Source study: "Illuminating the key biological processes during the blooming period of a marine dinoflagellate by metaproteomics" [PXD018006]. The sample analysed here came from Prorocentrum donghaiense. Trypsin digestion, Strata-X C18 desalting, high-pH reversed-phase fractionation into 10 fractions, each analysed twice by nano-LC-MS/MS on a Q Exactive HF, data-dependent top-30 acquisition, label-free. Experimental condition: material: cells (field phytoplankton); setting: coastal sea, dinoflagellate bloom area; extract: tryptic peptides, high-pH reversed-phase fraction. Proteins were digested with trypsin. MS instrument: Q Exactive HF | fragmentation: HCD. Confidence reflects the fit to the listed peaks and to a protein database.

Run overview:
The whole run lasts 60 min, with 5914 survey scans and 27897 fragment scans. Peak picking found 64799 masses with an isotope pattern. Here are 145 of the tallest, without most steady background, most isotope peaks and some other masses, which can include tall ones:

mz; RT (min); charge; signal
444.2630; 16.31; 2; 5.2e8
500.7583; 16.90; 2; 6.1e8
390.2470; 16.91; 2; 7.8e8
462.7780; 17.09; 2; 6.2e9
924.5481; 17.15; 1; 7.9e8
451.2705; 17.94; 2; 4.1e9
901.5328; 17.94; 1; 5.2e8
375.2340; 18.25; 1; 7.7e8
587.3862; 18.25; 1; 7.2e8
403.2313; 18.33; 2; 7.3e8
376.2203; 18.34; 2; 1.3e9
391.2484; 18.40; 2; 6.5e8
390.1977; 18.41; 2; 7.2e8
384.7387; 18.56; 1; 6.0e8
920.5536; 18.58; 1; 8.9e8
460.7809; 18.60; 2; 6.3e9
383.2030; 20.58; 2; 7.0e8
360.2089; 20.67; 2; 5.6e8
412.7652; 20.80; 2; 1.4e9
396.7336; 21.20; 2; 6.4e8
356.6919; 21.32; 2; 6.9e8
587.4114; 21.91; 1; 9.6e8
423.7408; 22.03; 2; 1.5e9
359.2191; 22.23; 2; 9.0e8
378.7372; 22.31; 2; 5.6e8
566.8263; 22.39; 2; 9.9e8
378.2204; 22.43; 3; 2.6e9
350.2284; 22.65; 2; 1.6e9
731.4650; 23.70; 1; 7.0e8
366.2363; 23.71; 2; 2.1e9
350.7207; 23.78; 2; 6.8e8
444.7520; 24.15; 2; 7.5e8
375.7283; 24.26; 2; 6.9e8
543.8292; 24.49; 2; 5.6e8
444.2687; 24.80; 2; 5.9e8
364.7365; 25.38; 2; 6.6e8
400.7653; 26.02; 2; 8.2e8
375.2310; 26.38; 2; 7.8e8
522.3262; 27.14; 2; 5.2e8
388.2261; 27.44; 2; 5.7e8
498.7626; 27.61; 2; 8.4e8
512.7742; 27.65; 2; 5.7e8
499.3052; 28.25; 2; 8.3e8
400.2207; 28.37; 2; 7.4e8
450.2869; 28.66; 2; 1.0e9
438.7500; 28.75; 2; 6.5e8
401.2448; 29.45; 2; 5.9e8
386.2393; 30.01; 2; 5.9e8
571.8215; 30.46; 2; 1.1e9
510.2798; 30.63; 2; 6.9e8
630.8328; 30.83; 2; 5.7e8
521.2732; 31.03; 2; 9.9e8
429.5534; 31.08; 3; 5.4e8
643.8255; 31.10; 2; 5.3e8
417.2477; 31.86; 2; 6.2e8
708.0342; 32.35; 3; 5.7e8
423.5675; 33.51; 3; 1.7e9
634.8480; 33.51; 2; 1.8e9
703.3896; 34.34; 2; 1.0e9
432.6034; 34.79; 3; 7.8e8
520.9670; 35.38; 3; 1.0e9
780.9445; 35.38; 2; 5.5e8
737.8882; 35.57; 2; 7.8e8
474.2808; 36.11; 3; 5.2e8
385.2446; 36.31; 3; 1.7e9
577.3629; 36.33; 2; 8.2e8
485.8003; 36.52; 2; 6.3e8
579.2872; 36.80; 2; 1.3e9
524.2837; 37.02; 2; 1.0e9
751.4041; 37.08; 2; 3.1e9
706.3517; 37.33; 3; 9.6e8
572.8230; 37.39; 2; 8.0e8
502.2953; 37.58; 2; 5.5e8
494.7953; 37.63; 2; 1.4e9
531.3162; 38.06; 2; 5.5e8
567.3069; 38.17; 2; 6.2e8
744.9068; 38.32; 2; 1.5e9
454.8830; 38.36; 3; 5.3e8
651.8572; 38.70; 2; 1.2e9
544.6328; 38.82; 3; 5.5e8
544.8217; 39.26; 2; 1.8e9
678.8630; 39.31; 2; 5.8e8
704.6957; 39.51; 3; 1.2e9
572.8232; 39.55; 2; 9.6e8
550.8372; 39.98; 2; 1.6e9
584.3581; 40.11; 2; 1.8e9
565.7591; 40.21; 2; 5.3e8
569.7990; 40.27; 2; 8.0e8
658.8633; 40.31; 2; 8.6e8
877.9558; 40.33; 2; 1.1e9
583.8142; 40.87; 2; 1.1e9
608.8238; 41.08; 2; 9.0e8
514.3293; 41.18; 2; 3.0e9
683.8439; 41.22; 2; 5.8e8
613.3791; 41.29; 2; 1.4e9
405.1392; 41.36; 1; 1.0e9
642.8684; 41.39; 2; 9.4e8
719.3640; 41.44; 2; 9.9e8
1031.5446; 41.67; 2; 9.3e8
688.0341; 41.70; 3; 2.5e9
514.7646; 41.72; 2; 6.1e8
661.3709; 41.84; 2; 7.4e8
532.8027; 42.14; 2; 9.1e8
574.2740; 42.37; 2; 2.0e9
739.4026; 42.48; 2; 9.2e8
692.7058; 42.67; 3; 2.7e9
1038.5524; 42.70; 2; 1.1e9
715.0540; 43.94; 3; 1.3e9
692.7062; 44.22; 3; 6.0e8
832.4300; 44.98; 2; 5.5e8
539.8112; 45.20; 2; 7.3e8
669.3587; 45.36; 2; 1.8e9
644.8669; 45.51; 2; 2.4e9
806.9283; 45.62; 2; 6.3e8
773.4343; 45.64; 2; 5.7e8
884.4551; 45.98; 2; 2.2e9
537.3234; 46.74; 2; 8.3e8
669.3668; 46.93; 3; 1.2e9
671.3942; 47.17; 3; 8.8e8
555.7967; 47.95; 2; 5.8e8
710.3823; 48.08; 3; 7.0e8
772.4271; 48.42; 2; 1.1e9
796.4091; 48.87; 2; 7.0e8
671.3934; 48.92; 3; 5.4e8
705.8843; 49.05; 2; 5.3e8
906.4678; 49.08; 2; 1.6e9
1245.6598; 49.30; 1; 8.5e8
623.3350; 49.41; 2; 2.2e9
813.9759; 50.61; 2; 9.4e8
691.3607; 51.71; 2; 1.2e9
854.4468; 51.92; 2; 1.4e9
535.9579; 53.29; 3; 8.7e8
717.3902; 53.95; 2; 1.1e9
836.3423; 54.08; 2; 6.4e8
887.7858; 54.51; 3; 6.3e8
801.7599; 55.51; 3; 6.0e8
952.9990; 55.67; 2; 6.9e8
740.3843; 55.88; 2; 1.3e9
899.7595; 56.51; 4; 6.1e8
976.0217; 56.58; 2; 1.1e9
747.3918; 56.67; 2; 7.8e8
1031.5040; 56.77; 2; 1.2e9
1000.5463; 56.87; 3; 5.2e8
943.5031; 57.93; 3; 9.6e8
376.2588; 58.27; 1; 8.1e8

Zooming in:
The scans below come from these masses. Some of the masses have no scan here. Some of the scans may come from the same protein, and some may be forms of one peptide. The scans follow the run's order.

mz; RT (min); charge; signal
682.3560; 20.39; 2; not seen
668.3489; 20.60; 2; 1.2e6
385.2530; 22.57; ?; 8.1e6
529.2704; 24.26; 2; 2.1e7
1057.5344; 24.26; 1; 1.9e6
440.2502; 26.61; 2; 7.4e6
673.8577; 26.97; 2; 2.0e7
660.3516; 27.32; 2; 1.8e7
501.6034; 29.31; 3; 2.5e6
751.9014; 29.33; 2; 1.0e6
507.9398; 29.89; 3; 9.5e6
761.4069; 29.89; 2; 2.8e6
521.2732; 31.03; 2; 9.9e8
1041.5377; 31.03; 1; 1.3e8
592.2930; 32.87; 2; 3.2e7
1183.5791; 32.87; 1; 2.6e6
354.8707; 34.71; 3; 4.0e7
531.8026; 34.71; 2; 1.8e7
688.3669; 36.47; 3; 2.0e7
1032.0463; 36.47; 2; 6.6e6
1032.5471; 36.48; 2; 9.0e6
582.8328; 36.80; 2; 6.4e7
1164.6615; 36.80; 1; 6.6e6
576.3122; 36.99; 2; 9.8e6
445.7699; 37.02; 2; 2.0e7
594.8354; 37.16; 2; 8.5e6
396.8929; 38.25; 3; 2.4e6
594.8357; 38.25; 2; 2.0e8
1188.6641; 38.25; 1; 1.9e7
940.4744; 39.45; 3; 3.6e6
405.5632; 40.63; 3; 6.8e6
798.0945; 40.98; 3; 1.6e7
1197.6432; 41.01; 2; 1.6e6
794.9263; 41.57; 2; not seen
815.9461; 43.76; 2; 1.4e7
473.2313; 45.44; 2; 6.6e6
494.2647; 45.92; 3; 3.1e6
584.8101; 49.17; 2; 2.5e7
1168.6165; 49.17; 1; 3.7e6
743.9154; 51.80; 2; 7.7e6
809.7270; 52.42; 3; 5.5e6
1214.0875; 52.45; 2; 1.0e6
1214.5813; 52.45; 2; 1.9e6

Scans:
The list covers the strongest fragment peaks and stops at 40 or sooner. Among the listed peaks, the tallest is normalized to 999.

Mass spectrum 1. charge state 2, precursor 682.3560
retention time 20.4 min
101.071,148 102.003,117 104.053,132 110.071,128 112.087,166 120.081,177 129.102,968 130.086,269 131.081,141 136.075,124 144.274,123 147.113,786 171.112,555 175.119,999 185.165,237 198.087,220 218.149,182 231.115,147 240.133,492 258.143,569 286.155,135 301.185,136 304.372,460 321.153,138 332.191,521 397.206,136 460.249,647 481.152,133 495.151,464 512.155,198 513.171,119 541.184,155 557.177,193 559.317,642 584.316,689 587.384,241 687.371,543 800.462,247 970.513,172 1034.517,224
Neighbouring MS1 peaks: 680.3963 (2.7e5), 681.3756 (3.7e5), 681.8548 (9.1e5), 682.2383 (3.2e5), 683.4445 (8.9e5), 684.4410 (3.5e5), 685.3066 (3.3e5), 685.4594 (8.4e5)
Match: IGSASM[Oxidation]LQVQNAK as its M+1 isotope
P(correct): 99%
Source protein: a variant or close relative of Uncharacterized protein (PCOR1329_LOCUS39573, A0ABN9TJQ6, Prorocentrum cordatum)
Fragment matches:
101.07,imm(Q)
104.05,imm(M)
129.10,y1-H2O
130.09,y1-NH3
147.11,y1
171.11,b2
218.15,y2
240.13,b3-H2O
258.14,b3
332.19,y3
460.25,y4
559.32,y5
687.37,y6
800.46,y7
1034.52,y9

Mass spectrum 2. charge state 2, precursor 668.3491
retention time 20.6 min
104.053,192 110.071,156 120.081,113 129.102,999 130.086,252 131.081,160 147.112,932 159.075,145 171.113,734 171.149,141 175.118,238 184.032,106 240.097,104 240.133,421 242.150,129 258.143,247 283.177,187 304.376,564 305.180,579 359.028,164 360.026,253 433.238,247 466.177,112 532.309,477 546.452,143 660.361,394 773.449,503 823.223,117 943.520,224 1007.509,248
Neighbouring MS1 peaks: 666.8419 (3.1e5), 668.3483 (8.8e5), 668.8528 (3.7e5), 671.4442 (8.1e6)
Match: IGSASM[Oxidation]LQVQSAK
P(correct): 99%
Source protein: a variant or close relative of Uncharacterized protein (PCOR1329_LOCUS39573, A0ABN9TJQ6, Prorocentrum cordatum)
Fragment matches:
104.05,imm(M)
129.10,y1-H2O
130.09,y1-NH3
131.08,int(SA-CO)
147.11,y1
159.08,int(SA)
171.11,b2
240.13,b3-H2O
242.15,int(LQ)
258.14,b3
305.18,y3
433.24,y4
532.31,y5
660.36,y6
773.45,y7
943.52,y9-CH4SO
1007.51,y9

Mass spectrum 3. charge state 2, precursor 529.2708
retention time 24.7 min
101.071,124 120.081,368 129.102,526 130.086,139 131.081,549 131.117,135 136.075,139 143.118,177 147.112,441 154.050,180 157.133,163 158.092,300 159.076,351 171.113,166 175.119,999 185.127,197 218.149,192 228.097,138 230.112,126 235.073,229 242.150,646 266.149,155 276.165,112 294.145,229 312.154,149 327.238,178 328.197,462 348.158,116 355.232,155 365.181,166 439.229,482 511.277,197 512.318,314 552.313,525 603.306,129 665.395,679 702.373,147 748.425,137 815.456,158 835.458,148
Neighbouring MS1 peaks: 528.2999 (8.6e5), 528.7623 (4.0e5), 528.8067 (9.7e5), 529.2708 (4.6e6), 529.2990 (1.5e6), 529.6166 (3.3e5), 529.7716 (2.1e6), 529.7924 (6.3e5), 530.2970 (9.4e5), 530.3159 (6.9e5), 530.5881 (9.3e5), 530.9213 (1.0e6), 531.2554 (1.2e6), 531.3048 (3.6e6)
Match: SASM[Oxidation]LIYTR
P(correct): 98%
Source protein: 40S ribosomal protein S25 (PMIC02512_LOCUS2703, A0A7S2X4N9, Prorocentrum micans)
Fragment matches:
131.08,a2
136.08,imm(Y)
158.09,y1-NH3
159.08,b2
175.12,y1
228.10,b3-H2O
276.17,y2
348.16,int(SM[Oxidation]L)
439.23,y3
552.31,y4
665.40,y5

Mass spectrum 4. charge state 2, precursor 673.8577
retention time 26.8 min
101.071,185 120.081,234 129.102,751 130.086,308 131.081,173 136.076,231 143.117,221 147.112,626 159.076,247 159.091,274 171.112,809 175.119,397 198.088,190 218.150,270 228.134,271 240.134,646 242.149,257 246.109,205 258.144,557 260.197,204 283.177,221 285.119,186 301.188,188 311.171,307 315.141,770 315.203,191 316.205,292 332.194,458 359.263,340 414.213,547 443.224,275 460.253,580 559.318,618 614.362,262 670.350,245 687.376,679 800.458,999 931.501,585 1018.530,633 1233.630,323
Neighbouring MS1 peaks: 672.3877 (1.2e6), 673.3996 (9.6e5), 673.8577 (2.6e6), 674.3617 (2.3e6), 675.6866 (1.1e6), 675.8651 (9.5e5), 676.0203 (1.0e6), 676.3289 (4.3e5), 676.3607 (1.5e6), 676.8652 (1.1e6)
Match: IGSASMLQVQNAK
P(correct): 99%
Source protein: a variant or close relative of Uncharacterized protein (PCOR1329_LOCUS39573, A0ABN9TJQ6, Prorocentrum cordatum)
Fragment matches:
101.07,imm(Q)
129.10,y1-H2O
130.09,y1-NH3
131.08,int(SA-CO)
143.12,a2
147.11,y1
159.08,int(SA)
171.11,b2
218.15,y2
228.13,int(QV)
240.13,b3-H2O
242.15,int(LQ)
246.11,int(SAS)
258.14,b3
311.17,b4-H2O
332.19,y3
443.22,y4-NH3
460.25,y4
559.32,y5
670.35,y6-NH3
687.38,y6
800.46,y7
931.50,y8
1018.53,y9
1233.63,y12

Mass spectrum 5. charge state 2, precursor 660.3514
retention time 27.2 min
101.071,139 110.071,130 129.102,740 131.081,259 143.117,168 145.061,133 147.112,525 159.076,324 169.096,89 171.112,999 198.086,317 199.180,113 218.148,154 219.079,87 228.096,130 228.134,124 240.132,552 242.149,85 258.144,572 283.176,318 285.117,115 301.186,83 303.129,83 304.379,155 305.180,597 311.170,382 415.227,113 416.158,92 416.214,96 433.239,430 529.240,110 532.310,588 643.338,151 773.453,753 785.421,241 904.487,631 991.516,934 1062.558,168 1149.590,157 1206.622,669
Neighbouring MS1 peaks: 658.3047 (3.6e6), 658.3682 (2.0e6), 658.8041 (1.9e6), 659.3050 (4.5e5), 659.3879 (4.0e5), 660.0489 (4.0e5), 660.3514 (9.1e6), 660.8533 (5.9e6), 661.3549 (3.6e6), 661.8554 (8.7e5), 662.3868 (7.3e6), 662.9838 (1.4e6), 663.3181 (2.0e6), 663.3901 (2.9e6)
Relative to scan 2, the neutral mass is about 16.00 Da lighter. Shared peaks include that scan's b2, b3, y1, y3, y4, y5 and y7. Moved by the same mass: that scan's y9 to 991.52.
Match: IGSASMLQVQSAK
P(correct): 99%
Source protein: a variant or close relative of Uncharacterized protein (PCOR1329_LOCUS39573, A0ABN9TJQ6, Prorocentrum cordatum)
Fragment matches:
101.07,imm(Q)
129.10,y1-H2O
131.08,int(SA-CO)
143.12,a2
145.06,int(GS)
147.11,y1
159.08,int(SA)
171.11,b2
218.15,y2
219.08,int(SM)
228.13,int(QV)
240.13,b3-H2O
242.15,int(LQ)
258.14,b3
303.13,int(GSAS)
305.18,y3
311.17,b4-H2O
415.23,y4-H2O
416.21,b5
433.24,y4
529.24,b6-H2O
532.31,y5
643.34,y6-NH3
773.45,y7
904.49,y8
991.52,y9
1062.56,y10
1149.59,y11
1206.62,y12

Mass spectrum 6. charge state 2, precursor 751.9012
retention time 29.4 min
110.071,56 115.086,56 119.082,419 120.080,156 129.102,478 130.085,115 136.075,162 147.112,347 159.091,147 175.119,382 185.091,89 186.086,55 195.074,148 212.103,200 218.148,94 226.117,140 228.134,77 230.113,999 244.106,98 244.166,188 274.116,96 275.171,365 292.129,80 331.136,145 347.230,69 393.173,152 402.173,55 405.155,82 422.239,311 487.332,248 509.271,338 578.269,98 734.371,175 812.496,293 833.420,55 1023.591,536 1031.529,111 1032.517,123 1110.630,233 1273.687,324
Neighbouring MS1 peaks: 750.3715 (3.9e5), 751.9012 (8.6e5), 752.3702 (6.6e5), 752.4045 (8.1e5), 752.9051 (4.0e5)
Match: TQYSPNPLDKIAR
P(correct): 99%
Source protein: Apple domain-containing protein (PCOR1329_LOCUS72129, A0ABN9X3L7, Prorocentrum cordatum)
Fragment matches:
136.08,imm(Y)
175.12,y1
185.09,int(SP)
212.10,b2-H2O
230.11,b2
292.13,int(QY)
393.17,b3
422.24,int(PNPL)
487.33,y4
812.50,y7
1023.59,y9
1110.63,y10
1273.69,y11

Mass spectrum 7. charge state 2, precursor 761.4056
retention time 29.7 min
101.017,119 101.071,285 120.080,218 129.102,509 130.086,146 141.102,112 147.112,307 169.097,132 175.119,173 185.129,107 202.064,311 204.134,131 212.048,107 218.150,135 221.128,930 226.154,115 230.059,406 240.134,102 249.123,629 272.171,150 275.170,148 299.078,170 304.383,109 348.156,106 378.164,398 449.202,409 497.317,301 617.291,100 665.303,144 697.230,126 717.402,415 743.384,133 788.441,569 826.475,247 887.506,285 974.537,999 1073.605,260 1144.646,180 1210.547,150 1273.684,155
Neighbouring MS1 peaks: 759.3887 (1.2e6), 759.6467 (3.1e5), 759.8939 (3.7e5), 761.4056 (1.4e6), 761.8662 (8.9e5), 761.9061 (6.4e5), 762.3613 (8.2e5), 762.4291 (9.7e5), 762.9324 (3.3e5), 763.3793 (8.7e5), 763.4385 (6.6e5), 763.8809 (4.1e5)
Match: TFEAVSVAGYPKPR
P(correct): 99%
Source protein: Uncharacterized protein (PCOR1329_LOCUS58269, A0ABN9VLB7, Prorocentrum cordatum)
Fragment matches:
120.08,imm(F)
175.12,y1
221.13,a2
226.15,int(PK)
249.12,b2
272.17,y2
348.16,int(FEA)
378.16,b3
449.20,b4
497.32,y4
617.29,b6-H2O
717.40,y6
788.44,y7
887.51,y8
974.54,y9
1073.61,y10
1144.65,y11
1273.68,y12

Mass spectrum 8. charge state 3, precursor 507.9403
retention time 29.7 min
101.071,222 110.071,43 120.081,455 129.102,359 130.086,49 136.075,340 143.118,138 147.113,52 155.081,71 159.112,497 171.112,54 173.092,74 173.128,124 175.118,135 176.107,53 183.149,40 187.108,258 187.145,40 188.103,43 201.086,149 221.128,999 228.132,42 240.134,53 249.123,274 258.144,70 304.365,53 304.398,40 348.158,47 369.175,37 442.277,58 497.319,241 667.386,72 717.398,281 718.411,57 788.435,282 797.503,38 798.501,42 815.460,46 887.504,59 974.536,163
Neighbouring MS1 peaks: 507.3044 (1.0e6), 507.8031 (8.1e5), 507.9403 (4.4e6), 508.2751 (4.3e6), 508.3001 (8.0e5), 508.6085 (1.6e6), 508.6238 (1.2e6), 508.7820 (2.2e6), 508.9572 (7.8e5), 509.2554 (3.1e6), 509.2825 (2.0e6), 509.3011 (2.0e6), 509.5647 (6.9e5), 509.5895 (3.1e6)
The same neutral mass as scan 7, in a different charge state and at about the same time. Recurring here: scan 7's b2, y1, y4, y6, y7, y8 and y9.
Match: TFEAVSVAGYPKPR
P(correct): 99%
Source protein: Uncharacterized protein (PCOR1329_LOCUS58269, A0ABN9VLB7, Prorocentrum cordatum)
Fragment matches:
120.08,imm(F)
136.08,imm(Y)
143.12,int(AV-CO)
159.11,int(VS-CO)
171.11,int(AV)
173.09,int(EA-CO)
175.12,y1
187.11,int(VS)
201.09,int(EA)
221.13,a2
228.13,int(VAG)
240.13,int(AVS-H2O)
249.12,b2
258.14,int(AVS)
497.32,y4
717.40,y6
788.44,y7
887.50,y8
974.54,y9

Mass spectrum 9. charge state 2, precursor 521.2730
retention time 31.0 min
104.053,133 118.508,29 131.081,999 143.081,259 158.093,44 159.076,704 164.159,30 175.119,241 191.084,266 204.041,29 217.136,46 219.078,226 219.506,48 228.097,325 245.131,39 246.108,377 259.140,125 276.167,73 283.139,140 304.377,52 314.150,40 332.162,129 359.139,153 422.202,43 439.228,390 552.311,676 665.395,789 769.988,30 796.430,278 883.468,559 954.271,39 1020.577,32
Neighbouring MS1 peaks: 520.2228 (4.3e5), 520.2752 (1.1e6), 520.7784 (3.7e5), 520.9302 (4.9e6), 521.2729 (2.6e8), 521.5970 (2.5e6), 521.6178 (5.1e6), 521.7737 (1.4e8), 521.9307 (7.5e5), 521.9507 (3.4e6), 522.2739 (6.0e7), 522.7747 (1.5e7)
Compared with scan 3, this peptide measures about 16.00 Da lighter. Recurring here: scan 3's b2, y1, y2, y3, y4 and y5.
Match: SASMLIYTR
P(correct): 99%
Source protein: 40S ribosomal protein S25 (PMIC02512_LOCUS2703, A0A7S2X4N9, Prorocentrum micans)
Fragment matches:
104.05,imm(M)
131.08,a2
158.09,y1-NH3
159.08,b2
175.12,y1
191.08,int(SM-CO)
217.14,int(ML-CO)
219.08,int(SM)
228.10,b3-H2O
245.13,int(ML)
246.11,b3
259.14,y2-NH3
276.17,y2
314.15,int(SML-H2O)
332.16,int(SML)
359.14,b4-H2O
422.20,y3-NH3
439.23,y3
552.31,y4
665.40,y5
796.43,y6
883.47,y7

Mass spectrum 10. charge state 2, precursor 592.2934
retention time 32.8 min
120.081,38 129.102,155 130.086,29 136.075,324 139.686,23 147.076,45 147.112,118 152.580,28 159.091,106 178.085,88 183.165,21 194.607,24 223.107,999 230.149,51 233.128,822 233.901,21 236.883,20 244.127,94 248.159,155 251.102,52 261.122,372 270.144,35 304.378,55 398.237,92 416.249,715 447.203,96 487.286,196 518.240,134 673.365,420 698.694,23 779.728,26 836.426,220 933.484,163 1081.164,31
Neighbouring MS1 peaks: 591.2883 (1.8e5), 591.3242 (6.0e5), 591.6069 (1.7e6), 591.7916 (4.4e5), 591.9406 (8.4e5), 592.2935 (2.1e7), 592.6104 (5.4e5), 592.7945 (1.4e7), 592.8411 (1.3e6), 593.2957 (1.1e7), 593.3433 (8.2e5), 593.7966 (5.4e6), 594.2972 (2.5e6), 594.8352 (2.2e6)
Match: SYPYWAPATK
P(correct): 99%
Source protein: Aspartate aminotransferase (PCOR1329_LOCUS60159, A0ABN9VPZ8, Prorocentrum cordatum)
Fragment matches:
129.10,y1-H2O
130.09,y1-NH3
136.08,imm(Y)
147.11,y1
159.09,imm(W)
223.11,a2
230.15,y2-H2O
233.13,int(YP-CO)
248.16,y2
251.10,b2
261.12,int(YP)
270.14,int(PAT)
398.24,y4-H2O
416.25,y4
447.20,int(PYW)
487.29,y5
518.24,int(PYWA)
673.37,y6
836.43,y7
933.48,y8

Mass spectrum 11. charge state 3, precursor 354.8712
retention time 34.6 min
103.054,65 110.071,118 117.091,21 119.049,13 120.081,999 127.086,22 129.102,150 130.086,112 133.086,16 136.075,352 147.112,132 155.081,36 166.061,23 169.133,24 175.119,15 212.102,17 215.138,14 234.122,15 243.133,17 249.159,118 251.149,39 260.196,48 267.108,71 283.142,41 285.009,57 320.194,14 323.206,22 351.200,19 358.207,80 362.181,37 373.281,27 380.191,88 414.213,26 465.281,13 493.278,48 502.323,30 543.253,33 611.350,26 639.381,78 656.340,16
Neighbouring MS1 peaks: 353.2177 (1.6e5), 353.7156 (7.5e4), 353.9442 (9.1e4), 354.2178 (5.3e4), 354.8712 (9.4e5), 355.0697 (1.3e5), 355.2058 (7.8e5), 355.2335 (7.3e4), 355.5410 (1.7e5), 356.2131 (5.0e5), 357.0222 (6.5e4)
Match: FYIHEILK
P(correct): 99%
Source protein: non-specific serine/threonine protein kinase (PCOR1329_LOCUS83824, A0ABN9YCI4, Prorocentrum cordatum)
Fragment matches:
110.07,imm(H)
120.08,imm(F)
129.10,y1-H2O
130.09,y1-NH3
136.08,imm(Y)
147.11,y1
215.14,int(EI-CO)
243.13,int(EI)
251.15,int(IH)
260.20,y2
267.11,int(HE)
283.14,a2
320.19,y5 2+
362.18,int(IHE-H2O)
373.28,y3
380.19,int(IHE)
414.21,int(YIH)
493.28,int(IHEI)
502.32,y4
543.25,int(YIHE)
639.38,y5

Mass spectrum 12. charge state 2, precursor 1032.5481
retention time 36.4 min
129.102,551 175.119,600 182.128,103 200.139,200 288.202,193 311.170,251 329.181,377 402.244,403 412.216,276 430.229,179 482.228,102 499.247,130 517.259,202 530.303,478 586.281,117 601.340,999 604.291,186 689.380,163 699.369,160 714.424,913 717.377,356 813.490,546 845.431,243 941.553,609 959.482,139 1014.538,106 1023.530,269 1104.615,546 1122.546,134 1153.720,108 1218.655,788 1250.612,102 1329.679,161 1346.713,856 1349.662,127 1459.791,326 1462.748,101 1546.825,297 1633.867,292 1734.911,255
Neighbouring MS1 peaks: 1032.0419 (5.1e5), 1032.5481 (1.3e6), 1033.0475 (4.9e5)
Match: KAETSSLQNFQVLSQNLR as its M+1 isotope
P(correct): 99%
Source protein: Uncharacterized protein (PCOR1329_LOCUS39573, A0ABN9TJQ6, Prorocentrum cordatum)
Fragment matches:
175.12,y1
182.13,b2-H2O
200.14,b2
288.20,y2
311.17,b3-H2O
329.18,b3
402.24,y3
412.22,b4-H2O
430.23,b4
499.25,b5-H2O
517.26,b5
530.30,y4
586.28,b6-H2O
604.29,b6
689.38,a7
699.37,b7-H2O
717.38,b7
845.43,b8
959.48,b9
1023.53,precursor-NH3 2+
1104.62,y9
1218.66,y10
1329.68,y11-NH3
1346.71,y11
1459.79,y12
1546.83,y13
1633.87,y14
1734.91,y15

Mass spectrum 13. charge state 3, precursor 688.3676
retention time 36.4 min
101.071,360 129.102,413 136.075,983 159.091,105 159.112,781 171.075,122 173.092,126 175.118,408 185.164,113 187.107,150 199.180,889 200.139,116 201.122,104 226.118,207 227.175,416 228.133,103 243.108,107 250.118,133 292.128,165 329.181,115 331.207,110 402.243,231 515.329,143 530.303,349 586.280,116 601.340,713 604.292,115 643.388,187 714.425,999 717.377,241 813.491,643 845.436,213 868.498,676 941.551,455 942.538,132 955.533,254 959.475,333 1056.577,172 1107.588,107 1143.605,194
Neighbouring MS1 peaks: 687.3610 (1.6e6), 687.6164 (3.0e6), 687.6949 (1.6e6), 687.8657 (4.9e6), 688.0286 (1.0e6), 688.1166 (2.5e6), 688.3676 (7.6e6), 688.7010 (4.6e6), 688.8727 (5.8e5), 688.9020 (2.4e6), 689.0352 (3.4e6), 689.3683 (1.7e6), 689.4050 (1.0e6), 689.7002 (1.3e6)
Match: KAETSSLQNFQVLSQNLR
P(correct): 98%
Source protein: Uncharacterized protein (PCOR1329_LOCUS39573, A0ABN9TJQ6, Prorocentrum cordatum)
Fragment matches:
101.07,imm(Q)
175.12,y1
200.14,b2
329.18,b3
402.24,y3
530.30,y4
586.28,b6-H2O
604.29,b6
717.38,b7
845.44,b8
959.48,b9

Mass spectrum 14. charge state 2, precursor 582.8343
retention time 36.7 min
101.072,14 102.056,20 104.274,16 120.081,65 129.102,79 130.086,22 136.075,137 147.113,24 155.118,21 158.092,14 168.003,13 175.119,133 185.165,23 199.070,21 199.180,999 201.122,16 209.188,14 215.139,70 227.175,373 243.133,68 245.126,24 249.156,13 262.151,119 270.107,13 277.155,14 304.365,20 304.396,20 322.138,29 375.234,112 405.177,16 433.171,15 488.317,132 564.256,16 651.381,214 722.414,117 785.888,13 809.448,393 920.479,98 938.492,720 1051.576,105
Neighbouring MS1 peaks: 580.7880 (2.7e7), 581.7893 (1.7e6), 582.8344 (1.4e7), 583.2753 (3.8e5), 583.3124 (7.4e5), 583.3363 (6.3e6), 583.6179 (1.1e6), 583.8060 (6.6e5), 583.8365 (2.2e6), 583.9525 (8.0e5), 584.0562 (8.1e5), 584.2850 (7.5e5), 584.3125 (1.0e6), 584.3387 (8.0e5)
Match: LLESAYLISR
P(correct): 99%
Source protein: Uncharacterized protein (PCOR1329_LOCUS49421, A0ABN9UKS6, Prorocentrum cordatum)
Fragment matches:
102.06,imm(E)
136.08,imm(Y)
158.09,y1-NH3
175.12,y1
199.18,a2
201.12,int(IS)
215.14,int(LE-CO)
227.18,b2
243.13,int(LE)
245.13,y2-NH3
262.15,y2
277.16,int(YL)
322.14,int(SAY)
375.23,y3
488.32,y4
651.38,y5
722.41,y6
809.45,y7
920.48,y8-H2O
938.49,y8
1051.58,y9

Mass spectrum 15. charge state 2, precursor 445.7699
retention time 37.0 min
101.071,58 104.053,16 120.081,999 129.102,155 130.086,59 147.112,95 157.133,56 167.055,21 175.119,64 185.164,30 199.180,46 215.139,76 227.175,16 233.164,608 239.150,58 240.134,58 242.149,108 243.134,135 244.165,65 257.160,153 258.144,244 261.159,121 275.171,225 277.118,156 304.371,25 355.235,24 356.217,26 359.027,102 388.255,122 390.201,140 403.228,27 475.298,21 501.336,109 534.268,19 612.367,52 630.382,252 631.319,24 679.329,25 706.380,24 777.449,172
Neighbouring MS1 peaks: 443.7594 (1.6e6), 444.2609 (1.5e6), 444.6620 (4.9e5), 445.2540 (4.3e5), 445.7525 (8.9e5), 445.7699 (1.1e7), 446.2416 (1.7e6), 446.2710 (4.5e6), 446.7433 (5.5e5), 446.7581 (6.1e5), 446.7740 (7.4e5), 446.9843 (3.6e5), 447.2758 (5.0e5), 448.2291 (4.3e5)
Match: LFELIQK
P(correct): 50%
Also possible: LFELLQK (confidence 50%)
Source protein: S1 motif domain-containing protein (PCOR1329_LOCUS62804, A0ABN9W041, Prorocentrum cordatum)
Fragment matches, taking the likeliest candidate:
101.07,imm(Q)
120.08,imm(F)
129.10,y1-H2O
130.09,y1-NH3
147.11,y1
199.18,int(LI-CO)
215.14,int(EL-CO)
227.18,int(LI)
233.16,a2
242.15,int(IQ)
243.13,int(EL)
257.16,y2-H2O
258.14,y2-NH3
261.16,b2
275.17,y2
277.12,int(FE)
355.24,int(LIQ)
356.22,int(ELI)
388.26,y3
390.20,b3
501.34,y4
612.37,y5-H2O
630.38,y5
777.45,y6

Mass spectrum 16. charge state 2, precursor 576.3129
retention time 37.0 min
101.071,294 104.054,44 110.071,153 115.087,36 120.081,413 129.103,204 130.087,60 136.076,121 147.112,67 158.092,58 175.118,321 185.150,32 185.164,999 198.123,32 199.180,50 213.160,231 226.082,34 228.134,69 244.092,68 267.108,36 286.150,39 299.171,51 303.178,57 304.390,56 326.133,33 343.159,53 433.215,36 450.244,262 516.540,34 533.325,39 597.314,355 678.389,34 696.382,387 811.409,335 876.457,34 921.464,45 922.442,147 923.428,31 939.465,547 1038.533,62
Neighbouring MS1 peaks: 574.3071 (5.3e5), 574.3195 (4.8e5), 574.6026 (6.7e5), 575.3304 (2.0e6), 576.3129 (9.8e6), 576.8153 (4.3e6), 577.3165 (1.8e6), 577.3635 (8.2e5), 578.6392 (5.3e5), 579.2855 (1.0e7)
Match: IVQDVFFQR
P(correct): 99%
Source protein: DNA2/NAM7 helicase-like C-terminal domain-containing protein (PCOR1329_LOCUS57938, A0ABN9VK38, Prorocentrum cordatum)
Fragment matches:
101.07,imm(Q)
120.08,imm(F)
158.09,y1-NH3
175.12,y1
185.16,a2
213.16,b2
228.13,int(VQ)
244.09,int(QD)
286.15,y2-NH3
303.18,y2
343.16,int(VQD)
433.22,y3-NH3
450.24,y3
597.31,y4
696.38,y5
811.41,y6
921.46,y7-H2O
922.44,y7-NH3
939.47,y7
1038.53,y8

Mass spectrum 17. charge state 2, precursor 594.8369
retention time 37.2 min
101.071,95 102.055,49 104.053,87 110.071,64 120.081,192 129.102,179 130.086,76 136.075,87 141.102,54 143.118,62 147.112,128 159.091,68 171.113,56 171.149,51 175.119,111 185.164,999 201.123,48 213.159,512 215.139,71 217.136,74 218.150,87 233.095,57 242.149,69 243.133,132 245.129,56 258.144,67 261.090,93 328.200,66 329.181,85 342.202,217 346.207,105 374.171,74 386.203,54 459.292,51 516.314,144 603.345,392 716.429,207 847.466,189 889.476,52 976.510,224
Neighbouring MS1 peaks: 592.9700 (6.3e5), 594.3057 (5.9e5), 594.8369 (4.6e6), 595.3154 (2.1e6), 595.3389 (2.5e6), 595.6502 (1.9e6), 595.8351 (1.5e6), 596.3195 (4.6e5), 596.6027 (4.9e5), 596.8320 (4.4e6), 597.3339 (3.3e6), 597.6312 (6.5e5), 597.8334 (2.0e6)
Match: VIEMLSGLQAK
P(correct): 99%
Source protein: a variant or close relative of Uncharacterized protein (PCOR1329_LOCUS39573, A0ABN9TJQ6, Prorocentrum cordatum)
Fragment matches:
101.07,imm(Q)
102.06,imm(E)
104.05,imm(M)
129.10,y1-H2O
130.09,y1-NH3
143.12,int(GL-CO)
147.11,y1
171.11,int(GL)
185.16,a2
201.12,y2-NH3
213.16,b2
215.14,int(IE-CO)
217.14,int(ML-CO)
218.15,y2
233.10,int(EM-CO)
242.15,int(LQ)
243.13,int(IE)
245.13,int(ML)
258.14,int(LSG)
261.09,int(EM)
328.20,y3-H2O
329.18,y3-NH3
342.20,b3
346.21,y3
374.17,int(IEM)
386.20,int(SGLQ)
459.29,y4
516.31,y5
603.35,y6
716.43,y7
847.47,y8
976.51,y9

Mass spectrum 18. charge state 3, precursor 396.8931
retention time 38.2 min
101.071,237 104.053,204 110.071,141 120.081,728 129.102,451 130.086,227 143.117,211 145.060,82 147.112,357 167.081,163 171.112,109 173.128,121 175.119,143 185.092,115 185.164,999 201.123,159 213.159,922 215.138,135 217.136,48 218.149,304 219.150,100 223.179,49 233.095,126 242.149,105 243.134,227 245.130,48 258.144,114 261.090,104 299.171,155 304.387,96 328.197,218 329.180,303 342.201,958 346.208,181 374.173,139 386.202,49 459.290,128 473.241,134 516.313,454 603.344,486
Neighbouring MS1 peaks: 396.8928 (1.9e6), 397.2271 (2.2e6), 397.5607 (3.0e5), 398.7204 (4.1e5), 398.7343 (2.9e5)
The same neutral mass as scan 17, in a different charge state. Recurring here: scan 17's b2, b3, y1, y2, y3, y4, y5 and y6.
Match: VIEMLSGLQAK
P(correct): 99%
Source protein: a variant or close relative of Uncharacterized protein (PCOR1329_LOCUS39573, A0ABN9TJQ6, Prorocentrum cordatum)
Fragment matches:
101.07,imm(Q)
104.05,imm(M)
129.10,y1-H2O
130.09,y1-NH3
143.12,int(GL-CO)
145.06,int(SG)
147.11,y1
171.11,int(GL)
185.16,a2
201.12,y2-NH3
213.16,b2
215.14,int(IE-CO)
217.14,int(ML-CO)
218.15,y2
233.10,int(EM-CO)
242.15,int(LQ)
243.13,int(IE)
245.13,int(ML)
258.14,int(LSG)
261.09,int(EM)
299.17,int(GLQ)
328.20,y3-H2O
329.18,y3-NH3
342.20,b3
346.21,y3
374.17,int(IEM)
386.20,int(SGLQ)
459.29,y4
473.24,b4
516.31,y5
603.34,y6

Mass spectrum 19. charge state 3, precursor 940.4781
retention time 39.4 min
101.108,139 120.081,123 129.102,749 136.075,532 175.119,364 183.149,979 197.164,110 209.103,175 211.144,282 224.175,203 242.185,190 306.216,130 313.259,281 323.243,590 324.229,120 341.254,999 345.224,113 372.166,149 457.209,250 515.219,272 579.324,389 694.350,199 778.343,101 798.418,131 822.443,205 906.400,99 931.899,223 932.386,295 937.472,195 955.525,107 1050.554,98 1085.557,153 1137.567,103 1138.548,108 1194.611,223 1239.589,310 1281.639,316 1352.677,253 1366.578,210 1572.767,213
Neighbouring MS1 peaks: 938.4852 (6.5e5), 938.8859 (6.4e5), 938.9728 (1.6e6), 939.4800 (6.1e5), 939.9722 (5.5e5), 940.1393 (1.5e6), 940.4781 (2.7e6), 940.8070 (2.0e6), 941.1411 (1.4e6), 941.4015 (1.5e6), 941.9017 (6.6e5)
Match: KLVPLMDSAYQGYASGSLDKDAYAVR as its M+1 isotope
P(correct): 99%
Source protein: Aspartate aminotransferase (PCOR1329_LOCUS60159, A0ABN9VPZ8, Prorocentrum cordatum)
Fragment matches:
101.11,a1
136.08,imm(Y)
175.12,y1
211.14,b4-NH3 2+
224.18,b2-H2O
242.19,b2
313.26,a3
323.24,b3-H2O
324.23,b3-NH3
341.25,b3
345.22,y3
457.21,int(PLMD)
579.32,y5
694.35,y6
822.44,y7
937.47,y8
955.53,b9
1050.55,y9
1194.61,y11
1239.59,y23 2+
1281.64,y12
1352.68,y13
1572.77,y15

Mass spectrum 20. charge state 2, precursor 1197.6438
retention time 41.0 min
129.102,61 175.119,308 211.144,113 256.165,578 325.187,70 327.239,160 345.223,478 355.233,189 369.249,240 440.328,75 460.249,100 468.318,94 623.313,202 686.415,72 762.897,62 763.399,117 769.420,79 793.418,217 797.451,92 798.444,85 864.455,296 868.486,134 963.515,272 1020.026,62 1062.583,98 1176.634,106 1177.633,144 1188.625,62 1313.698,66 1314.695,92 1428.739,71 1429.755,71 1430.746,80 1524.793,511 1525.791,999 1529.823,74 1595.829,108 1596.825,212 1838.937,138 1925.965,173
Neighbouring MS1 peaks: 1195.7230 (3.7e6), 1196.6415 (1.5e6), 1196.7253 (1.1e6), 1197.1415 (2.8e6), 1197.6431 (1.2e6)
Match: VGVVLSGGQAPGGHNVVAGIYDAVR as its M+2 isotope
P(correct): 90%
Also possible: VGVVLSGGQAPGGHN[Deamidated]VVAGIYDAVR as its M+1 isotope (confidence 5%)
Source protein: Diphosphate--fructose-6-phosphate 1-phosphotransferase (PCOR1329_LOCUS67970, A0ABN9WJH3, Prorocentrum cordatum)
Fragment matches, taking the likeliest candidate:
129.10,a2
175.12,y1
256.17,b3
327.24,a4
345.22,y3
355.23,b4
369.25,int(GVVL)
460.25,y4
468.32,b5
623.31,y5
762.90,y15 2+
763.40,y15 2+ 13C
793.42,y7
797.45,b9
864.46,y8
868.49,b10
963.52,y9
1062.58,y10
1176.63,y11
1177.63,y11 13C
1313.70,y12
1314.70,y12 13C
1429.76,b16
1430.75,b16 13C
1524.79,y15
1525.79,y15 13C
1595.83,y16
1596.83,y16 13C

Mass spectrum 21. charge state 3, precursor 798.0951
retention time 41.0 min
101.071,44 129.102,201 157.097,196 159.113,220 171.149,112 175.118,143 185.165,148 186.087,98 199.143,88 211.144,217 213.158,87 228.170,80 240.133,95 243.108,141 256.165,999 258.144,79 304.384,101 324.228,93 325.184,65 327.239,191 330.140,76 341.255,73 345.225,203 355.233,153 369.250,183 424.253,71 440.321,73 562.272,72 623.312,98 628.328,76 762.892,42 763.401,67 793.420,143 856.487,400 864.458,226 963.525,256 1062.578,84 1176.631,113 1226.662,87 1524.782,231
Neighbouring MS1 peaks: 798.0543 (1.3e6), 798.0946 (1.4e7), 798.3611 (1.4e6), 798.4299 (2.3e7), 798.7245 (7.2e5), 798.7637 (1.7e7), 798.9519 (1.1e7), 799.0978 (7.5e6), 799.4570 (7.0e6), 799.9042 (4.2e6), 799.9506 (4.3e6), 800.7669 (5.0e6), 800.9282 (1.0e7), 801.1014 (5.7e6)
Match: VGVVLSGGQAPGGHNVVAGIYDAVR
P(correct): 99%
Source protein: Diphosphate--fructose-6-phosphate 1-phosphotransferase (PCOR1329_LOCUS67970, A0ABN9WJH3, Prorocentrum cordatum)
Fragment matches:
101.07,imm(Q)
129.10,a2
157.10,b2
171.15,int(VV-CO)
175.12,y1
185.17,int(VL-CO)
186.09,int(GQ)
199.14,int(VV)
213.16,int(VL)
228.17,a3
240.13,int(LSG-H2O)
243.11,int(GGQ)
256.17,b3
258.14,int(LSG)
327.24,a4
330.14,int(SGGQ)
345.23,y3
355.23,b4
369.25,int(GVVL)
562.27,int(PGGHNV)
623.31,y5
762.89,y15 2+
763.40,y15 2+ 13C
793.42,y7
864.46,y8
963.53,y9
1062.58,y10
1176.63,y11
1524.78,y15

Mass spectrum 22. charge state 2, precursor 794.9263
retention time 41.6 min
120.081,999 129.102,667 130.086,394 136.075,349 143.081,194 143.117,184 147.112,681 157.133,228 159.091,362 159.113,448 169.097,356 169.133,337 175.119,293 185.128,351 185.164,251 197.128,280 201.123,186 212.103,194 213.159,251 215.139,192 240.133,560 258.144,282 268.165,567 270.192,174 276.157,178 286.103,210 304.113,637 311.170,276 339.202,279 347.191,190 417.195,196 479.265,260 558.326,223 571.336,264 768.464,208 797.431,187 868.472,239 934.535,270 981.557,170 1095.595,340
Match: RLPGFPEALNFAEK
P(correct): 99%
Source protein: Uncharacterized protein (PCOR1329_LOCUS66624, A0ABN9WI64, Prorocentrum cordatum)
Fragment matches:
120.08,imm(F)
129.10,y1-H2O
130.09,y1-NH3
147.11,y1
258.14,y2-H2O
268.17,int(LPG)
270.19,b2
276.16,y2
347.19,y3
571.34,b5
797.43,b7
868.47,b8
981.56,b9
1095.60,b10

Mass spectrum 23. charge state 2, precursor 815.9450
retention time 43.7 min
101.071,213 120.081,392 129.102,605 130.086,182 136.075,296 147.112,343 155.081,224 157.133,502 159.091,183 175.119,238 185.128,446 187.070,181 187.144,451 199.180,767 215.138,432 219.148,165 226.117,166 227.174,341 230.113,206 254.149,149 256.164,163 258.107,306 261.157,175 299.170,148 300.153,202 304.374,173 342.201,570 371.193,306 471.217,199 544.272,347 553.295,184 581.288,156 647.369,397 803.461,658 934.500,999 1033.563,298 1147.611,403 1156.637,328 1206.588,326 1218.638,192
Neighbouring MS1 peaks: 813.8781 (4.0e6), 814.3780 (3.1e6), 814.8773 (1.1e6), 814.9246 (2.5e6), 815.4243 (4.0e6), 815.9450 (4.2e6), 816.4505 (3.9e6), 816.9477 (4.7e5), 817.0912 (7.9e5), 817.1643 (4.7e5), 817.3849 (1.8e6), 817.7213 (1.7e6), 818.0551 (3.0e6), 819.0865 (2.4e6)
Match: LLDAANVMGVSNSLVK
P(correct): 99%
Source protein: Reverse transcriptase domain-containing protein (PCOR1329_LOCUS39371, A0ABN9TII4, Prorocentrum cordatum)
Fragment matches:
129.10,y1-H2O
130.09,y1-NH3
147.11,y1
187.07,int(DA)
199.18,a2
227.17,b2
258.11,int(DAA)
300.15,int(LDA)
342.20,b3
371.19,int(LDAA)
581.29,b6-NH3
647.37,y6
803.46,y8
934.50,y9
1033.56,y10
1147.61,y11
1218.64,y12

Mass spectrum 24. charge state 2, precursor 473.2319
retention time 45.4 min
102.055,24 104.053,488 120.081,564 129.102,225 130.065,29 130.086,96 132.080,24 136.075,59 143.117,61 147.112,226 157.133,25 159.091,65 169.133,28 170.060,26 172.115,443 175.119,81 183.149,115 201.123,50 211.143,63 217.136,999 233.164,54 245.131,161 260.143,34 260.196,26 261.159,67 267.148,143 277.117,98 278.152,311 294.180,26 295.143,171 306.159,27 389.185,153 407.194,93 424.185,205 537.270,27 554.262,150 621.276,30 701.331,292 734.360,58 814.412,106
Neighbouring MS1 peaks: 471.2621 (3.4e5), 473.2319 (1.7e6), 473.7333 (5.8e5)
Match: MLFFEMK
P(correct): 99%
Source protein: Cupin type-1 domain-containing protein (PCOR1329_LOCUS16569, A0ABN9R589, Prorocentrum cordatum)
Fragment matches:
102.06,imm(E)
104.05,imm(M)
120.08,imm(F)
129.10,y1-H2O
130.09,y1-NH3
147.11,y1
217.14,a2
233.16,int(LF-CO)
245.13,b2
260.14,y2-H2O
261.16,int(LF)
267.15,int(FF-CO)
277.12,int(FE)
278.15,y2
295.14,int(FF)
389.19,y3-H2O
407.19,y3
424.19,int(FFE)
537.27,int(LFFE)
554.26,y4
701.33,y5
814.41,y6

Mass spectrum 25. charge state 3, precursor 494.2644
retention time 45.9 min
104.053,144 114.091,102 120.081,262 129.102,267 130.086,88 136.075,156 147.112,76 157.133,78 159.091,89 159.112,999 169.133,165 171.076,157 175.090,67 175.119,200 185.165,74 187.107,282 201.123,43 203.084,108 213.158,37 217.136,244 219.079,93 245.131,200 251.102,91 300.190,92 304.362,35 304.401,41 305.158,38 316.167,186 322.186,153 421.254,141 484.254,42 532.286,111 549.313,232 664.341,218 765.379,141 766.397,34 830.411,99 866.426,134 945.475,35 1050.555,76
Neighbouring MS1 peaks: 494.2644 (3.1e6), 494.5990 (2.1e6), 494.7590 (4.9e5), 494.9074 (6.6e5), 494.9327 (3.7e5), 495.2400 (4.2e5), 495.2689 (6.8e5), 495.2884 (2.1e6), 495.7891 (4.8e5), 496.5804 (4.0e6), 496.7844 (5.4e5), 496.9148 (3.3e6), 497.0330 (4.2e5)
Match: SVIMALTTDQVFR
P(correct): 99%
Source protein: ER membrane protein complex subunit 1 (PCOR1329_LOCUS22229, A0ABN9RN55, Prorocentrum cordatum)
Fragment matches:
104.05,imm(M)
120.08,imm(F)
159.11,a2
175.09,int(MA-CO)
175.12,y1
185.17,int(VI-CO)
187.11,b2
203.08,int(MA)
213.16,int(VI)
217.14,int(IM-CO)
245.13,int(IM)
300.19,b3
305.16,y2-NH3
316.17,int(IMA)
322.19,y2
421.25,y3
484.25,b5-H2O
532.29,y4-NH3
549.31,y4
664.34,y5
765.38,y6
866.43,y7
1050.56,y9

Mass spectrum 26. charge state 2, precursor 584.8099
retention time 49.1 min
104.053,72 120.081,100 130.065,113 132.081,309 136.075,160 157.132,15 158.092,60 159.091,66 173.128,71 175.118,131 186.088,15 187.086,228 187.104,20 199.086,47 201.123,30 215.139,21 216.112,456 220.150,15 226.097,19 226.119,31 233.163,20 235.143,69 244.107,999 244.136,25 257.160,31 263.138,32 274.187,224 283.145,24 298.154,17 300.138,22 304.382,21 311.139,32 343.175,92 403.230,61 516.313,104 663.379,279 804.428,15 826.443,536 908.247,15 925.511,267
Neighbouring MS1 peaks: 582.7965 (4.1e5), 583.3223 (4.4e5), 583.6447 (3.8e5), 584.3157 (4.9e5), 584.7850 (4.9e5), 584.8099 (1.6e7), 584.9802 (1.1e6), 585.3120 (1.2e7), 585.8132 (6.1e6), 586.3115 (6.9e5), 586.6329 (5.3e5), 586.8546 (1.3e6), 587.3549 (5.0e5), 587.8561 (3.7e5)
Match: GWVYFIEVR
P(correct): 99%
Source protein: GUN4-like domain-containing protein (PCOR1329_LOCUS51696, A0ABN9UW68, Prorocentrum cordatum)
Fragment matches:
120.08,imm(F)
136.08,imm(Y)
158.09,y1-NH3
159.09,imm(W)
175.12,y1
216.11,a2
226.10,b2-H2O
235.14,int(VY-CO)
244.11,b2
257.16,y2-NH3
263.14,int(VY)
274.19,y2
283.15,int(YF-CO)
311.14,int(YF)
343.18,b3
403.23,y3
516.31,y4
663.38,y5
826.44,y6
925.51,y7

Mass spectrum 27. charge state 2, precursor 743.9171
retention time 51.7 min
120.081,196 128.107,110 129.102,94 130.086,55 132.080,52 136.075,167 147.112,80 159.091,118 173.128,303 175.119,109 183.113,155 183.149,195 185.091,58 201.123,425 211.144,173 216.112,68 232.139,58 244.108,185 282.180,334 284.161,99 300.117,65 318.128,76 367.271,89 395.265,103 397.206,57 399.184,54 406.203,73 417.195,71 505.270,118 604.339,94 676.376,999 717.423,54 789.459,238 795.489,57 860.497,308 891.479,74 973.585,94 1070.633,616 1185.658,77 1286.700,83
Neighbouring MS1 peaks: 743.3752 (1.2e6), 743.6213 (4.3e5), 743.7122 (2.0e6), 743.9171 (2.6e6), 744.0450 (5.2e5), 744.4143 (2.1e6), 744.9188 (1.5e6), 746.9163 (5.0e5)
Match: VTTDPLAIPFSIGR
P(correct): 99%
Source protein: Phospholipid/glycerol acyltransferase domain-containing protein (PCOR1329_LOCUS4567, A0ABN9PRX4, Prorocentrum cordatum)
Fragment matches:
120.08,imm(F)
173.13,a2
175.12,y1
183.11,b2-H2O
183.15,int(PL-CO)
201.12,b2
211.14,int(PL)
232.14,y2
282.18,int(PLA)
284.16,b3-H2O
300.12,int(TTD-H2O)
318.13,int(TTD)
395.27,int(PLAI)
397.21,int(DPLA)
399.18,b4-H2O
417.20,b4
676.38,y6
789.46,y7
860.50,y8
973.59,y9
1070.63,y10
1185.66,y11
1286.70,y12

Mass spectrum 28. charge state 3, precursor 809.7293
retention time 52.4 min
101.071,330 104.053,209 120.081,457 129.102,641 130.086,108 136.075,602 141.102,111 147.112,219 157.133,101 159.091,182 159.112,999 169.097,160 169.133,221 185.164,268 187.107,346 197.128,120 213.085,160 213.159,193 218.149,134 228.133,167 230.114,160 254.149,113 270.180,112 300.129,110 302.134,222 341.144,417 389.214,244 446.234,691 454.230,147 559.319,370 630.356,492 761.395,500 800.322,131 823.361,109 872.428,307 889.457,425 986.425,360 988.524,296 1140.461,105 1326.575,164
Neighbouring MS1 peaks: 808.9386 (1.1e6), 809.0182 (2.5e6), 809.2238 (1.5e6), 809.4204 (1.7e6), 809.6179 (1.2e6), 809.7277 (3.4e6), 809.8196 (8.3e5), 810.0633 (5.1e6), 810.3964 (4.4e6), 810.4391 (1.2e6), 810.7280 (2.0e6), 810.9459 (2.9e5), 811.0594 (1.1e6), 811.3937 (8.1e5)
Match: SVDMDKFYPDQLVQMAIGGNAK
P(correct): 99%
Source protein: Arf-GAP domain-containing protein (PCOR1329_LOCUS72516, A0ABN9X191, Prorocentrum cordatum)
Fragment matches:
101.07,imm(Q)
104.05,imm(M)
120.08,imm(F)
129.10,y1-H2O
130.09,y1-NH3
136.08,imm(Y)
147.11,y1
159.11,a2
169.10,b2-H2O
185.16,int(LV-CO)
187.11,b2
213.09,int(PD)
213.16,int(LV)
218.15,y2
228.13,int(VQ)
300.13,int(GGNA)
302.13,b3
341.14,int(PDQ)
389.21,y4
446.23,y5
454.23,int(PDQL)
559.32,y6
630.36,y7
761.40,y8
823.36,b7
872.43,y9-NH3
889.46,y9
986.43,b8
988.52,y10
1326.58,b11

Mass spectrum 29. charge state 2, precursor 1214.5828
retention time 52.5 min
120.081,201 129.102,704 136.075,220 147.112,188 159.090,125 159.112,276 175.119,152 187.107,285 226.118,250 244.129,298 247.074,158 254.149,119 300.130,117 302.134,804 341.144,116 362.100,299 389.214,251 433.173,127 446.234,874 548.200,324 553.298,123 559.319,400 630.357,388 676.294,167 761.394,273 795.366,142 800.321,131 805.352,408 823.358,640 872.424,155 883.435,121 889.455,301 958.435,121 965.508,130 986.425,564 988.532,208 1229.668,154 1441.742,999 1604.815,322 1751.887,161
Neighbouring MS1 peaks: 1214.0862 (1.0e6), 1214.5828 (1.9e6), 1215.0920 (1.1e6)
Match: SVDMDKFYPDQLVQMAIGGNAK as its M+1 isotope
P(correct): 99%
Source protein: Arf-GAP domain-containing protein (PCOR1329_LOCUS72516, A0ABN9X191, Prorocentrum cordatum)
Fragment matches:
120.08,imm(F)
129.10,y1-H2O
136.08,imm(Y)
147.11,y1
159.11,a2
187.11,b2
244.13,int(DK)
247.07,int(DM)
300.13,int(GGNA)
302.13,b3
341.14,int(PDQ)
362.10,int(DMD)
389.21,y4
433.17,b4
446.23,y5
548.20,b5
553.30,int(PDQLV)
559.32,y6
630.36,y7
676.29,b6
761.39,y8
795.37,a7
805.35,b7-H2O
823.36,b7
872.42,y9-NH3
889.46,y9
958.44,a8
986.43,b8
1229.67,y12
1441.74,y14
1604.82,y15
1751.89,y16

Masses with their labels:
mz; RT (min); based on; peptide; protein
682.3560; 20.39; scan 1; IGSASM[Oxidation]LQVQNAK as its M+1 isotope; a variant or close relative of Uncharacterized protein (A0ABN9TJQ6)
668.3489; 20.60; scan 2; IGSASM[Oxidation]LQVQSAK; a variant or close relative of Uncharacterized protein (A0ABN9TJQ6)
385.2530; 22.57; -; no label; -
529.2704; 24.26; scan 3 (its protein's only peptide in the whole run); SASM[Oxidation]LIYTR; 40S ribosomal protein S25 (A0A7S2X4N9) (rests on one peptide)
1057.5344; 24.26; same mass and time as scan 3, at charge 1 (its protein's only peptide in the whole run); SASM[Oxidation]LIYTR; 40S ribosomal protein S25 (A0A7S2X4N9) (rests on one peptide)
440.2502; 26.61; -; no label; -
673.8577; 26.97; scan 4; IGSASMLQVQNAK; a variant or close relative of Uncharacterized protein (A0ABN9TJQ6)
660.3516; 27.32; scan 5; IGSASMLQVQSAK; a variant or close relative of Uncharacterized protein (A0ABN9TJQ6)
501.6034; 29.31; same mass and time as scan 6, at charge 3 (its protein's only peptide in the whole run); TQYSPNPLDKIAR; Apple domain-containing protein (A0ABN9X3L7) (rests on one peptide)
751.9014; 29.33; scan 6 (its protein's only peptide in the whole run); TQYSPNPLDKIAR; Apple domain-containing protein (A0ABN9X3L7) (rests on one peptide)
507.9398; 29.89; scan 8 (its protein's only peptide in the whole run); TFEAVSVAGYPKPR; Uncharacterized protein (A0ABN9VLB7) (rests on one peptide)
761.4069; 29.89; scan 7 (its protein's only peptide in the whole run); TFEAVSVAGYPKPR; Uncharacterized protein (A0ABN9VLB7) (rests on one peptide)
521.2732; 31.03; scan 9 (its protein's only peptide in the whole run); SASMLIYTR; 40S ribosomal protein S25 (A0A7S2X4N9) (rests on one peptide)
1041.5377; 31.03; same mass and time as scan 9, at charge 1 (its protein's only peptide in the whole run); SASMLIYTR; 40S ribosomal protein S25 (A0A7S2X4N9) (rests on one peptide)
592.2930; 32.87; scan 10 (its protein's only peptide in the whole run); SYPYWAPATK; Aspartate aminotransferase (A0ABN9VPZ8) (rests on one peptide)
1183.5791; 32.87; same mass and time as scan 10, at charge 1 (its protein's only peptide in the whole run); SYPYWAPATK; Aspartate aminotransferase (A0ABN9VPZ8) (rests on one peptide)
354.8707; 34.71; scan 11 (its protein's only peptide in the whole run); FYIHEILK; non-specific serine/threonine protein kinase (A0ABN9YCI4) (rests on one peptide)
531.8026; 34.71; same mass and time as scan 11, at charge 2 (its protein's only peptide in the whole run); FYIHEILK; non-specific serine/threonine protein kinase (A0ABN9YCI4) (rests on one peptide)
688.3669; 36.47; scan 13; KAETSSLQNFQVLSQNLR; Uncharacterized protein (A0ABN9TJQ6)
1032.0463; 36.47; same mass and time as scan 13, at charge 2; KAETSSLQNFQVLSQNLR; Uncharacterized protein (A0ABN9TJQ6)
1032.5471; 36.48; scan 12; KAETSSLQNFQVLSQNLR as its M+1 isotope; Uncharacterized protein (A0ABN9TJQ6)
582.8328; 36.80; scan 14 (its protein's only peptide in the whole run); LLESAYLISR; Uncharacterized protein (A0ABN9UKS6) (rests on one peptide)
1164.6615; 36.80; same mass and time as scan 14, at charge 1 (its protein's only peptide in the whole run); LLESAYLISR; Uncharacterized protein (A0ABN9UKS6) (rests on one peptide)
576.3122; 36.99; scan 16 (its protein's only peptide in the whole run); IVQDVFFQR; DNA2/NAM7 helicase-like C-terminal domain-containing protein (A0ABN9VK38) (rests on one peptide)
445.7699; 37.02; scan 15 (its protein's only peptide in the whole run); LFELIQK (I or L uncertain); S1 motif domain-containing protein (A0ABN9W041) (rests on one peptide)
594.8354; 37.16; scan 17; VIEMLSGLQAK; a variant or close relative of Uncharacterized protein (A0ABN9TJQ6)
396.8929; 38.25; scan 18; VIEMLSGLQAK; a variant or close relative of Uncharacterized protein (A0ABN9TJQ6)
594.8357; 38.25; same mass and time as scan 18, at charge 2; VIEMLSGLQAK; a variant or close relative of Uncharacterized protein (A0ABN9TJQ6)
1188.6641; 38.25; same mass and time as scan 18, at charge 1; VIEMLSGLQAK; a variant or close relative of Uncharacterized protein (A0ABN9TJQ6)
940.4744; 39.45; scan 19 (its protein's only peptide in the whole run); KLVPLMDSAYQGYASGSLDKDAYAVR as its M+1 isotope; Aspartate aminotransferase (A0ABN9VPZ8) (rests on one peptide)
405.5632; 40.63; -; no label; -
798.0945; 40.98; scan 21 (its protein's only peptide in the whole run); VGVVLSGGQAPGGHNVVAGIYDAVR; Diphosphate--fructose-6-phosphate 1-phosphotransferase (A0ABN9WJH3) (rests on one peptide)
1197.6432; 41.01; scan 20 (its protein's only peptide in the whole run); VGVVLSGGQAPGGHNVVAGIYDAVR as its M+2 isotope; Diphosphate--fructose-6-phosphate 1-phosphotransferase (A0ABN9WJH3) (rests on one peptide)
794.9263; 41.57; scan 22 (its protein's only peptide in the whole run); RLPGFPEALNFAEK; Uncharacterized protein (A0ABN9WI64) (rests on one peptide)
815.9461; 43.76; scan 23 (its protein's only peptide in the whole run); LLDAANVMGVSNSLVK; Reverse transcriptase domain-containing protein (A0ABN9TII4) (rests on one peptide)
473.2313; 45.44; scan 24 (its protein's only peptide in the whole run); MLFFEMK; Cupin type-1 domain-containing protein (A0ABN9R589) (rests on one peptide)
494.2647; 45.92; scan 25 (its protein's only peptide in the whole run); SVIMALTTDQVFR; ER membrane protein complex subunit 1 (A0ABN9RN55) (rests on one peptide)
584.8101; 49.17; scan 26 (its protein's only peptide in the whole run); GWVYFIEVR; GUN4-like domain-containing protein (A0ABN9UW68) (rests on one peptide)
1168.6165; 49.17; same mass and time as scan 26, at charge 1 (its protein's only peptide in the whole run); GWVYFIEVR; GUN4-like domain-containing protein (A0ABN9UW68) (rests on one peptide)
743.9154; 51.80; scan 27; VTTDPLAIPFSIGR; Phospholipid/glycerol acyltransferase domain-containing protein (A0ABN9PRX4)
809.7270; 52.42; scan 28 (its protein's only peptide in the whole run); SVDMDKFYPDQLVQMAIGGNAK; Arf-GAP domain-containing protein (A0ABN9X191) (rests on one peptide)
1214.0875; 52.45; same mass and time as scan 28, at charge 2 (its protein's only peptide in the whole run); SVDMDKFYPDQLVQMAIGGNAK; Arf-GAP domain-containing protein (A0ABN9X191) (rests on one peptide)
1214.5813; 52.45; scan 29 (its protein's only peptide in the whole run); SVDMDKFYPDQLVQMAIGGNAK as its M+1 isotope; Arf-GAP domain-containing protein (A0ABN9X191) (rests on one peptide)

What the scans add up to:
- Scans 1, 2, 4, 5, 12, 13, 17 and 18: 4 peptides of Uncharacterized protein (PCOR1329_LOCUS39573, A0ABN9TJQ6, Prorocentrum cordatum) or of its close relatives.
- Scans 10 and 19: 2 peptides of Aspartate aminotransferase (PCOR1329_LOCUS60159, A0ABN9VPZ8, Prorocentrum cordatum). These scans cover residues 154-163 and 213-238 of its 409 residues.